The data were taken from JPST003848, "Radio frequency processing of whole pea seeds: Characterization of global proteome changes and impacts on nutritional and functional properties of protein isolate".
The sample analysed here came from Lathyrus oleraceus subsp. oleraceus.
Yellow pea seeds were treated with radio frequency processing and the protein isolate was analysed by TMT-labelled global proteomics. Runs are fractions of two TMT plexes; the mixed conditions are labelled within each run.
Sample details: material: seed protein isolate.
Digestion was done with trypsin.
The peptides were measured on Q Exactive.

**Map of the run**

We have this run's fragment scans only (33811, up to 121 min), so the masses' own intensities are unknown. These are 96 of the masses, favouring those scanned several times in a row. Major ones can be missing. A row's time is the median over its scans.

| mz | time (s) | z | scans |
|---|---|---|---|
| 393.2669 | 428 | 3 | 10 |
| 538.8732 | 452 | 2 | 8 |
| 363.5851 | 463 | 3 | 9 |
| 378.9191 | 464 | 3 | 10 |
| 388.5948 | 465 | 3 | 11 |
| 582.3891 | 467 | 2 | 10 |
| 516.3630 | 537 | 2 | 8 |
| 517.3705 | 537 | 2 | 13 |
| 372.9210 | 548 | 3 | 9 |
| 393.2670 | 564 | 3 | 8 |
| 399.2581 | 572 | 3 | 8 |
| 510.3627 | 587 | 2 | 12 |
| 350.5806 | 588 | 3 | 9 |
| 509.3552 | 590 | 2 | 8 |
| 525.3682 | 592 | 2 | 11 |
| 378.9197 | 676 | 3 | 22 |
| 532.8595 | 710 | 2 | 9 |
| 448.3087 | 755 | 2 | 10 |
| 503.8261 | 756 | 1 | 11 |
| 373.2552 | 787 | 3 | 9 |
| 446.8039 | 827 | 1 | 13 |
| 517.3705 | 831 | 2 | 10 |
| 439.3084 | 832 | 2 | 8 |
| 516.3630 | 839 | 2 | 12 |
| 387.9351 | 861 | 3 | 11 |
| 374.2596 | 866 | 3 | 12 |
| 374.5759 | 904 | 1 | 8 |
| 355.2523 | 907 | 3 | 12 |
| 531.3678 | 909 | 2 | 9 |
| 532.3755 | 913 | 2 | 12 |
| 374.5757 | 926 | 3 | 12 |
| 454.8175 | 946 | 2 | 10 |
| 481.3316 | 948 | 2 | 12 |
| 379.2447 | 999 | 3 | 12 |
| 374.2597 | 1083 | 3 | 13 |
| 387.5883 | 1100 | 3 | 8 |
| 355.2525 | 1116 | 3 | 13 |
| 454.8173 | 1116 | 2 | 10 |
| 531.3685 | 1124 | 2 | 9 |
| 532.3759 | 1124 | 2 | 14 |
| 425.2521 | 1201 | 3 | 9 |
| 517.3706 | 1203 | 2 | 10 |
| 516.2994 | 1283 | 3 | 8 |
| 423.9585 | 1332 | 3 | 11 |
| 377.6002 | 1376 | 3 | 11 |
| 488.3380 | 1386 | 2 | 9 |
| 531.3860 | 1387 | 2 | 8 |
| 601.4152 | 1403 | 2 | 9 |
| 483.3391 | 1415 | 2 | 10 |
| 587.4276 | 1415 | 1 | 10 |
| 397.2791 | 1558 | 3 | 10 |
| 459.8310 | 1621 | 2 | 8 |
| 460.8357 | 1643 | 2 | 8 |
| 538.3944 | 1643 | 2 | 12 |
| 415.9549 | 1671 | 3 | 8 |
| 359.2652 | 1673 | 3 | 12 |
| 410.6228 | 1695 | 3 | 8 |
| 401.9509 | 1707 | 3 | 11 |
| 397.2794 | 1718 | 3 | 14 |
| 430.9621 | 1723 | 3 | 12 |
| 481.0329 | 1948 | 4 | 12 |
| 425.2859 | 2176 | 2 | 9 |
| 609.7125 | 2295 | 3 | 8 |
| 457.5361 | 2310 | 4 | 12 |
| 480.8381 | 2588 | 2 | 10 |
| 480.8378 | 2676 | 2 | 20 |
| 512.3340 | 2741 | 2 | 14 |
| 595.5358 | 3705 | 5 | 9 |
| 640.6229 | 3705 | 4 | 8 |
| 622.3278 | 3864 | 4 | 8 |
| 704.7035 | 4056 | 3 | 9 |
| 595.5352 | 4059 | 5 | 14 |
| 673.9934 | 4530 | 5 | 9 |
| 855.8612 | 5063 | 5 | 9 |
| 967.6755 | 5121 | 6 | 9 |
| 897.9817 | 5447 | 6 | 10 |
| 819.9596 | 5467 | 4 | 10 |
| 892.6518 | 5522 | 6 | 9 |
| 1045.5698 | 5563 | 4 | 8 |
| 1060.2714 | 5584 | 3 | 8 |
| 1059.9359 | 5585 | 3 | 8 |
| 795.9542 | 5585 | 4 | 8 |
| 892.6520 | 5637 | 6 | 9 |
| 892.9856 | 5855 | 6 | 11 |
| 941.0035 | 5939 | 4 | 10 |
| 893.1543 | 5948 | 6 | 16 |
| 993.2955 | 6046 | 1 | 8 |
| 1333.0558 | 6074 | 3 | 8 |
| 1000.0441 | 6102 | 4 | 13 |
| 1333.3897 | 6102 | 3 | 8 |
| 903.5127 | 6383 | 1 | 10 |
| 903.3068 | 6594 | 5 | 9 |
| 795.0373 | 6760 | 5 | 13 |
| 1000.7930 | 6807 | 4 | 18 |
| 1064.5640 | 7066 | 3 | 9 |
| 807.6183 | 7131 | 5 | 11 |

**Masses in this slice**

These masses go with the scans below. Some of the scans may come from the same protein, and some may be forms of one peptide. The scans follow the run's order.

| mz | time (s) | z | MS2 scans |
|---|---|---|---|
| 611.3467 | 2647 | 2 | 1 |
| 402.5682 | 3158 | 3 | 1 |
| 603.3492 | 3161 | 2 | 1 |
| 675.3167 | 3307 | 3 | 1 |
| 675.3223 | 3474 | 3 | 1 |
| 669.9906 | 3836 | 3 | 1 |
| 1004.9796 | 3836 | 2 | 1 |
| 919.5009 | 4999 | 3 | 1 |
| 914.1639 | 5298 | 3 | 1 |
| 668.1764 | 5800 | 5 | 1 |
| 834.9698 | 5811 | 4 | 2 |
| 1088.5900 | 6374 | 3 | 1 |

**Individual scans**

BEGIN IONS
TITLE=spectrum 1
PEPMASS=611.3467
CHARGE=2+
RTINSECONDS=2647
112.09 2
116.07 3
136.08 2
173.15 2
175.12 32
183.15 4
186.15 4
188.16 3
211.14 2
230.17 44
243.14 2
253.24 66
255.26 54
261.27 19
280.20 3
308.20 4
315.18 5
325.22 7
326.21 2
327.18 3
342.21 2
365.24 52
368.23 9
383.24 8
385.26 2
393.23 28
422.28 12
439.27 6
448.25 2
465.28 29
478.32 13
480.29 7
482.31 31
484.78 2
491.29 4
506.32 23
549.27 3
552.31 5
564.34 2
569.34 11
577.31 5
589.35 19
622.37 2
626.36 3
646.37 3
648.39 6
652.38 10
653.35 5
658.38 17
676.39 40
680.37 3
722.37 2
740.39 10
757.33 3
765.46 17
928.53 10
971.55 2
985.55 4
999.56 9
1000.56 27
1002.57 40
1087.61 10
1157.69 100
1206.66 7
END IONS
Candidates:
- (+229.16)-YLM(+15.99)SPPIR [0.99]
Ion assignments: imm(R-17) (112.09); imm(Y) (136.08); y1 (175.12); tag ion (230.17); internal-PPI (308.20); a1 (365.24); y3-17 (368.23); y3 (385.26); b1 (393.23); y4-17 (465.28); a2 (478.32); y4 (482.31); b2 (506.32); y5-17 (552.31); y5 (569.34); b3-64 (589.35); y6-64 (652.38); b3 (653.35); b4-64 (676.39); b4-18 (722.37); b4 (740.39); y7-64 (765.46)

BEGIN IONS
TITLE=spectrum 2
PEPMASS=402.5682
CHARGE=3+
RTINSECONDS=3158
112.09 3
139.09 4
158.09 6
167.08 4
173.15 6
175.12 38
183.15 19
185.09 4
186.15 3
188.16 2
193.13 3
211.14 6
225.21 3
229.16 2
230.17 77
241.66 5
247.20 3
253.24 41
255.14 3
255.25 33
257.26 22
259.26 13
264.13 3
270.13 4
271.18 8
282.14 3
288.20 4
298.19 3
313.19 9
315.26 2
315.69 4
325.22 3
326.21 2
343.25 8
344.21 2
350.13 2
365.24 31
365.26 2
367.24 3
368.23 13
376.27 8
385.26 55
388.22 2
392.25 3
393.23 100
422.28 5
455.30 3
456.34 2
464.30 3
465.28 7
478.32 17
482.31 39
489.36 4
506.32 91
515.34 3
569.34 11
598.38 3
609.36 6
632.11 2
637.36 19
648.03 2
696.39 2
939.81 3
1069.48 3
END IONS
Relative to scan 1, this peptide measures about 16.00 Da lighter. Shared peaks include that scan's b1, b2, y1, y3, y4 and y5. Moved by the same mass: that scan's b3 to 637.36.
Candidates:
- (+229.16)-YLMSPPIR [0.99]
Ion assignments: imm(R-17) (112.09); y1-17 (158.09); internal-SP-18 (167.08); y1 (175.12); internal-PI-28 (183.15); internal-SP (185.09); y3(2+) (193.13); internal-PI (211.14); tag ion (230.17); y4(2+) (241.66); internal-SPP-18 (264.13); y2-17 (271.18); internal-SPP (282.14); y2 (288.20); a1 (365.24); y3-18 (367.24); y3-17 (368.23); y3 (385.26); b1 (393.23); y4-18 (464.30); y4-17 (465.28); a2 (478.32); y4 (482.31); b2 (506.32); y5 (569.34); a3 (609.36); b3 (637.36)

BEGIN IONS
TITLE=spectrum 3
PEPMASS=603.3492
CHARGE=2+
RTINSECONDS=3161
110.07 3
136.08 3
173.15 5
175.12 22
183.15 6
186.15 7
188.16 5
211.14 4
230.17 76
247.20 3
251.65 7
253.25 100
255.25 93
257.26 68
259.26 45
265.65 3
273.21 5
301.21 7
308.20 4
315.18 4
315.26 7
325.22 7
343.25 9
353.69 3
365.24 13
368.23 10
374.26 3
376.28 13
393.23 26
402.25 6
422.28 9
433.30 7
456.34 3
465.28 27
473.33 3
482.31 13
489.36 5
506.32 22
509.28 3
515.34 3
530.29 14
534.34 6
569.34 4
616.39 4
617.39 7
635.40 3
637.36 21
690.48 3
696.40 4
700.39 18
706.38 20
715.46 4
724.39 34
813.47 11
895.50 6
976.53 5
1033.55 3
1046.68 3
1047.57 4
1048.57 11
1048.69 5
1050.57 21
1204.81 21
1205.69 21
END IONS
The same neutral mass as scan 2, at another charge and at about the same time. The peaks in common include that scan's b1, b2, b3, y1, y4 and y5.
Candidates:
- (+229.16)-YLMSPPIR [0.99]
Ion assignments: imm(Y) (136.08); y1 (175.12); tag ion (230.17); internal-PPI (308.20); a1 (365.24); y3-17 (368.23); b1 (393.23); y4-17 (465.28); y4 (482.31); b2 (506.32); y5 (569.34); b3 (637.36); a4 (696.40); b4-18 (706.38); b4 (724.39); y7 (813.47); p (1205.69)

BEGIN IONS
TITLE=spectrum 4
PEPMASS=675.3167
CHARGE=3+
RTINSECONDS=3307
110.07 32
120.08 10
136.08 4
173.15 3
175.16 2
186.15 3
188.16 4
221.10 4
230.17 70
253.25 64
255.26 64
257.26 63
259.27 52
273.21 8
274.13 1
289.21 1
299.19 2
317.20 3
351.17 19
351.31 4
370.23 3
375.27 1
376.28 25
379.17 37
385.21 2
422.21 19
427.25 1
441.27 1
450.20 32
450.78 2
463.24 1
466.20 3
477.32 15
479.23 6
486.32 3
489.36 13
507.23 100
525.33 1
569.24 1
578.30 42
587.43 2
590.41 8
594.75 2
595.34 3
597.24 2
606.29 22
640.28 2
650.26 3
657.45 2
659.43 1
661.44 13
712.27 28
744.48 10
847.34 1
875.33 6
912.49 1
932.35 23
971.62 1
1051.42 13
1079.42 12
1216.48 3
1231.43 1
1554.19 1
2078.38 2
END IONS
Candidates:
- [+229.1629]-SC[+45.9877]MDYGFHM[+15.9949]AITK[+229.1629] [0.90]
Ion assignments: imm(H) (110.07); imm(F) (120.08); imm(Y) (136.08); tag ion (230.17); a1 (289.21); b1 (317.20); y1 (376.28); b2 (466.20); y2 (477.32); a3 (569.24); y3 (590.41); b3 (597.24); y4 (661.44); b4 (712.27); y5-64 (744.48); a5 (847.34); b5 (875.33); b6 (932.35); a7 (1051.42); b7 (1079.42); b8 (1216.48)

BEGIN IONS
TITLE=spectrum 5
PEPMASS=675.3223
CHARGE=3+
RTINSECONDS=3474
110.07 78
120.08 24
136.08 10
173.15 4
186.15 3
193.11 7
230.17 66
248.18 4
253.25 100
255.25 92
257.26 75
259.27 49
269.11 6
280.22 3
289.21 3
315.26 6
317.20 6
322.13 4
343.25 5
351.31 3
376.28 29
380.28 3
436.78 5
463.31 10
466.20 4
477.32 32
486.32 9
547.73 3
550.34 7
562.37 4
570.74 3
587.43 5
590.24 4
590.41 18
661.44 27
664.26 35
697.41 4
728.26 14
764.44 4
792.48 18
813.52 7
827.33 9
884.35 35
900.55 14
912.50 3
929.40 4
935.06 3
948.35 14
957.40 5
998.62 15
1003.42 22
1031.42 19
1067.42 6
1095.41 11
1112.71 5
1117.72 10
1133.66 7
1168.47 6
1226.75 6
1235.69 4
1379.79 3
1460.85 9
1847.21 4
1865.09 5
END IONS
The same precursor as scan 4, but 3 min later. A modification may sit on another residue here, which would move the fragments between the two sites. Shared peaks include that scan's b1, b2, y1, y2, y3 and y4.
Candidates:
- [+229.1629]-SC[+45.9877]M[+15.9949]DYGFHMAITK[+229.1629] [0.90]
Ion assignments: imm(H) (110.07); imm(F) (120.08); imm(Y) (136.08); tag ion (230.17); a1 (289.21); b1 (317.20); y1 (376.28); b2 (466.20); y2 (477.32); y3 (590.41); y4 (661.44); b4-64 (664.26); b4 (728.26); y5 (792.48); b5-64 (827.33); b6-64 (884.35); b6 (948.35); b7-64 (1031.42); a7 (1067.42); b7 (1095.41); b8-64 (1168.47)
Probably mixed in: (+229.16)-ISK(+229.16)PNFLSDVSK(+229.16) (3+, m/z 674.74): y2 (463.31); y3 (562.37); y5 (764.44); y9 (1235.69); b9 (1460.85)

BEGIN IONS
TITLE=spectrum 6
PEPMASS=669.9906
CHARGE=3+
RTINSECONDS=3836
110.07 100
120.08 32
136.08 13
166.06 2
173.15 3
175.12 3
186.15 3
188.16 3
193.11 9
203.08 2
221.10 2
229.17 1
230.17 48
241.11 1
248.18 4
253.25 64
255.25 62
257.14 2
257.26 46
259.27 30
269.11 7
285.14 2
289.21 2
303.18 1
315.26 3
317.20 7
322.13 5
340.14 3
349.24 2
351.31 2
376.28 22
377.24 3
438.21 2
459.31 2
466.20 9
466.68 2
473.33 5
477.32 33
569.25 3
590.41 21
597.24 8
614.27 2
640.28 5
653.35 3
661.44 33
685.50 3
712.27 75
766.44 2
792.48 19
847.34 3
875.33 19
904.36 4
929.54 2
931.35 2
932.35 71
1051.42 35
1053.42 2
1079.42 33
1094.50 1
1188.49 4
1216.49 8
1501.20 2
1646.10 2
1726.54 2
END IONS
Relative to scan 4, this peptide measures about 15.98 Da lighter. Shared peaks include scan 4's b5, b6, b7, b8, y1, y2, y3 and y4.
Candidates:
- [+229.1629]-SC[+45.9877]MDYGFHMAITK[+229.1629] [0.90]
Ion assignments: imm(H) (110.07); imm(F) (120.08); imm(Y) (136.08); internal-MA (203.08); tag ion (230.17); internal-HM-28 (241.11); internal-FH-28 (257.14); internal-HM (269.11); internal-FH (285.14); a1 (289.21); b1 (317.20); internal-HMA (340.14); y1 (376.28); a2 (438.21); y2-18 (459.31); b2 (466.20); y2 (477.32); a3 (569.25); y3 (590.41); b3 (597.24); y4 (661.44); b4 (712.27); y5 (792.48); a5 (847.34); b5 (875.33); a6 (904.36); y6 (929.54); b6 (932.35); a7 (1051.42); b7 (1079.42); a8 (1188.49); b8 (1216.49)

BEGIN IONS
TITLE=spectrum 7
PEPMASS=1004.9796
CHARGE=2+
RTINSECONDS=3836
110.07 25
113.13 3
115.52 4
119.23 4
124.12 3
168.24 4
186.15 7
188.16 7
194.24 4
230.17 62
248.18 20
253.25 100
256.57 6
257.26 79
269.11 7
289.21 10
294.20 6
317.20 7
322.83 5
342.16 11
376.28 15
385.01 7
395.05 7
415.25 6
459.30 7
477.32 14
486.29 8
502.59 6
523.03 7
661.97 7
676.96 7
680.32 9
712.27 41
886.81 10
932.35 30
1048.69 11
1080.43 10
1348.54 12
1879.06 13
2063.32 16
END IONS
Candidates:
- [+229.1629]-SC[+45.9877]MDYGFHMAITK[+229.1629] selected as M+1 [0.70]
Ion assignments: imm(H) (110.07); tag ion (230.17); a1 (289.21); b1 (317.20); internal-GFH (342.16); y1 (376.28); y2 (477.32); b4 (712.27); b6 (932.35)

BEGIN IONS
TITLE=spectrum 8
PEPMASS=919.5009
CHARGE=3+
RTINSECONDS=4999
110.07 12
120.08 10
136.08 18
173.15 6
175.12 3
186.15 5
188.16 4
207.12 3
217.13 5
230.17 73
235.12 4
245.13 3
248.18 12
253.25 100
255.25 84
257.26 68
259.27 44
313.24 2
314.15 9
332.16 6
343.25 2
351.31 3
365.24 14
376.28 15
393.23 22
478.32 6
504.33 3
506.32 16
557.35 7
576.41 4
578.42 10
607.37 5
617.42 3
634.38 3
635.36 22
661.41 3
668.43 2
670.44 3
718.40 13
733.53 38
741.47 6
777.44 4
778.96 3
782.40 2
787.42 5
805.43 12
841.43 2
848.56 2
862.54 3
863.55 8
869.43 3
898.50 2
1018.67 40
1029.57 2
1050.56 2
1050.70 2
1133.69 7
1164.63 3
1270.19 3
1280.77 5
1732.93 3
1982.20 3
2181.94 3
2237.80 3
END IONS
Candidates:
- (+229.16)-YIEM(+15.99)SPFSYLFDGLDK(+229.16)K(+229.16) [0.99]
Ion assignments: imm(F) (120.08); imm(Y) (136.08); tag ion (230.17); internal-SPF-18 (314.15); internal-SPF (332.16); a1 (365.24); y1 (376.28); b1 (393.23); a2 (478.32); b2 (506.32); a3 (607.37); b3 (635.36); b4-64 (718.40); y2 (733.53); y9(2+) (778.96); b4 (782.40); b5-64 (805.43); a5 (841.43); y3 (848.56); b5 (869.43); y5 (1018.67); y6 (1133.69); y7 (1280.77)

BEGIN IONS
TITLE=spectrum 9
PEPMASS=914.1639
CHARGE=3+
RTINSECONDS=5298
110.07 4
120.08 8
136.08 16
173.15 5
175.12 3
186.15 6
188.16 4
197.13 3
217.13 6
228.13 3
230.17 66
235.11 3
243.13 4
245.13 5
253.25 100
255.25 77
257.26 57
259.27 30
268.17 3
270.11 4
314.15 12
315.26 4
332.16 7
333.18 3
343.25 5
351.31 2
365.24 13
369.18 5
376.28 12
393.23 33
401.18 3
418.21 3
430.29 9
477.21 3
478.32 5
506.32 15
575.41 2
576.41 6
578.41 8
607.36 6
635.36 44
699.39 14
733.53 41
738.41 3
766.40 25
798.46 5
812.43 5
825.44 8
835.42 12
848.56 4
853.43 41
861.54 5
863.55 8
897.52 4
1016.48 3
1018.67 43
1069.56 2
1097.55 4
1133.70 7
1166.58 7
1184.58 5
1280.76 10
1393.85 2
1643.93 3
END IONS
Compared with scan 8, the neutral mass is about 16.01 Da lighter. Shared peaks include scan 8's b2, b3, y1, y2, y3, y5, y6 and y7. Shifted by that mass: that scan's b4 to 766.40, b5 to 853.43.
Candidates:
- (+229.16)-YIEMSPFSYLFDGLDK(+229.16)K(+229.16) [0.99]
Ion assignments: imm(F) (120.08); imm(Y) (136.08); internal-PF-28 (217.13); tag ion (230.17); internal-FS (235.11); internal-IE (243.13); internal-PF (245.13); internal-SPF-18 (314.15); internal-SPF (332.16); a1 (365.24); y1 (376.28); b1 (393.23); a2 (478.32); b2 (506.32); a3 (607.36); b3 (635.36); y2 (733.53); a4 (738.41); b4 (766.40); a5 (825.44); b5-18 (835.42); y3 (848.56); b5 (853.43); y5 (1018.67); a7 (1069.56); b7 (1097.55); y6 (1133.70); b8-18 (1166.58); b8 (1184.58); y7 (1280.76); y8 (1393.85); y10 (1643.93)

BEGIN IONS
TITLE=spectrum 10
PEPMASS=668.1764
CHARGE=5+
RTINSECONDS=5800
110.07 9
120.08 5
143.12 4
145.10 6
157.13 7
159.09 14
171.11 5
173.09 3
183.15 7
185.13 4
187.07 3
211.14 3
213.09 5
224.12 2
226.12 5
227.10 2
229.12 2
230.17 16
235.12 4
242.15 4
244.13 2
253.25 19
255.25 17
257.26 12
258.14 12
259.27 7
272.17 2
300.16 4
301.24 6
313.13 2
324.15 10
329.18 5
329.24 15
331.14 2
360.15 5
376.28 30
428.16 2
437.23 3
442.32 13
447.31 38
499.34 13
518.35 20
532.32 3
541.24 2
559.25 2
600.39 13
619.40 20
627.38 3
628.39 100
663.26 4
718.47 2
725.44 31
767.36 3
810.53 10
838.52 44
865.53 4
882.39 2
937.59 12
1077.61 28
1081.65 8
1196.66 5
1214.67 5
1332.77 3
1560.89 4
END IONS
Candidates:
- (+229.16)-VIGEPIVSGLALDGSWLWHPDFVTAAK(+229.16) [0.99]
Ion assignments: imm(H) (110.07); imm(F) (120.08); internal-IG-28 (143.12); internal-TA-28 (145.10); internal-LA-28 (157.13); imm(W) (159.09); internal-IG (171.11); internal-TA (173.09); internal-PI-28 (183.15); internal-LA (185.13); internal-PI (211.14); internal-PD (213.09); internal-VSG-18 (226.12); internal-EP (227.10); internal-LD (229.12); tag ion (230.17); internal-HP (235.12); internal-GLA (242.15); internal-VSG (244.13); internal-SGL (258.14); a1 (301.24); internal-GSW-18 (313.13); internal-WH (324.15); internal-SGLA (329.18); b1 (329.24); internal-GSW (331.14); internal-PDF (360.15); y1 (376.28); internal-LWH (437.23); b2 (442.32); y2 (447.31); b3 (499.34); y3 (518.35); a4 (600.39); y4 (619.40); b4 (628.39); y5 (718.47); b5 (725.44); a6 (810.53); b6 (838.52); y6 (865.53); b7 (937.59); y8 (1077.61); b9 (1081.65); y9-18 (1196.66); y9 (1214.67)

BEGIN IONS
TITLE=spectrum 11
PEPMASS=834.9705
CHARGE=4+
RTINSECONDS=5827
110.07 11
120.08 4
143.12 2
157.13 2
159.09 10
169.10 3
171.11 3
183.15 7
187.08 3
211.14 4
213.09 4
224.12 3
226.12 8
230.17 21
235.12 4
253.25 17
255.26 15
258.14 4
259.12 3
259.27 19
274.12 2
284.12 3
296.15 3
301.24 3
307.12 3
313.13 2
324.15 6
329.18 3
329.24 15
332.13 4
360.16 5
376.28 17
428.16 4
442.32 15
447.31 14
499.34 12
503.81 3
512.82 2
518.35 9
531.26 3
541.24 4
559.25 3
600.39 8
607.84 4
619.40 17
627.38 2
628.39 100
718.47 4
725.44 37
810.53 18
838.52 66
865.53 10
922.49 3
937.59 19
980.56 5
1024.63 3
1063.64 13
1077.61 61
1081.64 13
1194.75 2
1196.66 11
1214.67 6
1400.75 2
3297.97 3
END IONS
The same neutral mass as scan 10, at another charge and at about the same time. Shared peaks include that scan's y1, y2, y3, y4, y5, y6, y8 and y9.
Candidates:
- (+229.16)-VIGEPIVSGLALDGSWLWHPDFVTAAK(+229.16) [0.99]
Ion assignments: imm(H) (110.07); imm(F) (120.08); internal-IG-28 (143.12); imm(W) (159.09); internal-IG (171.11); internal-PI-28 (183.15); internal-PI (211.14); internal-PD (213.09); tag ion (230.17); internal-HP (235.12); internal-SGL (258.14); internal-SW (274.12); internal-GEP (284.12); internal-WH-28 (296.15); a1 (301.24); internal-WH (324.15); internal-SGLA (329.18); b1 (329.24); internal-PDF (360.16); y1 (376.28); b2 (442.32); y2 (447.31); b3 (499.34); y3 (518.35); a4 (600.39); y9(2+) (607.84); y4 (619.40); b4 (628.39); y5 (718.47); b5 (725.44); a6 (810.53); b6 (838.52); y6 (865.53); y14(2+) (922.49); b7 (937.59); y7 (980.56); b8 (1024.63); b9-18 (1063.64); y8 (1077.61); b9 (1081.64); y9-18 (1196.66); y9 (1214.67); y10 (1400.75)

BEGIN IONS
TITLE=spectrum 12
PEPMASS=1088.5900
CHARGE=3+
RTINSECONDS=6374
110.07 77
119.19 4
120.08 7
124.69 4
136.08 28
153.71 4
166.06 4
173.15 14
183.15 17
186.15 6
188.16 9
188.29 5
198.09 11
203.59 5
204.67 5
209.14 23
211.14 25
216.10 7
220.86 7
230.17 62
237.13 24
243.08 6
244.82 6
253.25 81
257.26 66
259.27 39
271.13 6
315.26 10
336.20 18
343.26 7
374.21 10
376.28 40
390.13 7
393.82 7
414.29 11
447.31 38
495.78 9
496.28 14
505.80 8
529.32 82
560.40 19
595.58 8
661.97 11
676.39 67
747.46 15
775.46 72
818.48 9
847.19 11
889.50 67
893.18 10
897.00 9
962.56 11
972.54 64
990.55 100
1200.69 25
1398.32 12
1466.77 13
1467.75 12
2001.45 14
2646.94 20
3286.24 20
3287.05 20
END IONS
Candidates:
- (+229.16)-LADFVNTPLYVVHVMSIDAMEEIAK(+229.16) [0.99]
Ion assignments: imm(H) (110.07); imm(F) (120.08); imm(Y) (136.08); internal-PL-28 (183.15); internal-NT-18 (198.09); internal-VH-28 (209.14); internal-PL (211.14); internal-NT (216.10); tag ion (230.17); internal-VH (237.13); a1 (315.26); internal-VVH (336.20); b1 (343.26); internal-PLY (374.21); y1 (376.28); internal-MEE (390.13); b2 (414.29); y2 (447.31); b3 (529.32); y3 (560.40); b4 (676.39); a5 (747.46); b5 (775.46); y5 (818.48); b6 (889.50); b7-18 (972.54); b7 (990.55); b9 (1200.69); y11 (1466.77)

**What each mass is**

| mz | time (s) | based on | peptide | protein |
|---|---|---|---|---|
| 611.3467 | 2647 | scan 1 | (+229.16)-YLM(+15.99)SPPIR | dihydropyrimidinase (A0A9D4Y6S0) |
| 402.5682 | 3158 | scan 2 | (+229.16)-YLMSPPIR | dihydropyrimidinase (A0A9D4Y6S0) |
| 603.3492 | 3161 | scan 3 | (+229.16)-YLMSPPIR | dihydropyrimidinase (A0A9D4Y6S0) |
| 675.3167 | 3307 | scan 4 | [+229.1629]-SC[+45.9877]MDYGFHM[+15.9949]AITK[+229.1629] | dihydropyrimidinase (A0A9D4Y6S0) |
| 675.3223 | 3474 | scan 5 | [+229.1629]-SC[+45.9877]M[+15.9949]DYGFHMAITK[+229.1629] | dihydropyrimidinase (A0A9D4Y6S0) |
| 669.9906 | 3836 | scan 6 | [+229.1629]-SC[+45.9877]MDYGFHMAITK[+229.1629] | dihydropyrimidinase (A0A9D4Y6S0) |
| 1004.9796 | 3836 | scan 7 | [+229.1629]-SC[+45.9877]MDYGFHMAITK[+229.1629] selected as M+1 (uncertain) | dihydropyrimidinase (A0A9D4Y6S0), if the peptide is right |
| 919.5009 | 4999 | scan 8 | (+229.16)-YIEM(+15.99)SPFSYLFDGLDK(+229.16)K(+229.16) | dihydropyrimidinase (A0A9D4Y6S0) |
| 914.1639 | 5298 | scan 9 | (+229.16)-YIEMSPFSYLFDGLDK(+229.16)K(+229.16) | dihydropyrimidinase (A0A9D4Y6S0) |
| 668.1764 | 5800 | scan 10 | (+229.16)-VIGEPIVSGLALDGSWLWHPDFVTAAK(+229.16) | dihydropyrimidinase (A0A9D4Y6S0) |
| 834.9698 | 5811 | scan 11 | (+229.16)-VIGEPIVSGLALDGSWLWHPDFVTAAK(+229.16) | dihydropyrimidinase (A0A9D4Y6S0) |
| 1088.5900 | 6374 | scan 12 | (+229.16)-LADFVNTPLYVVHVMSIDAMEEIAK(+229.16) | dihydropyrimidinase (A0A9D4Y6S0) |

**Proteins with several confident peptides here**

- Scans 1, 2, 3, 4, 5, 6, 8, 9, 10, 11 and 12: 5 peptides of dihydropyrimidinase (KIW84_020585, A0A9D4Y6S0). These scans cover residues 172-184, 282-306, 314-348 and 507-523 of its 542 residues. Scan 7 may belong here too.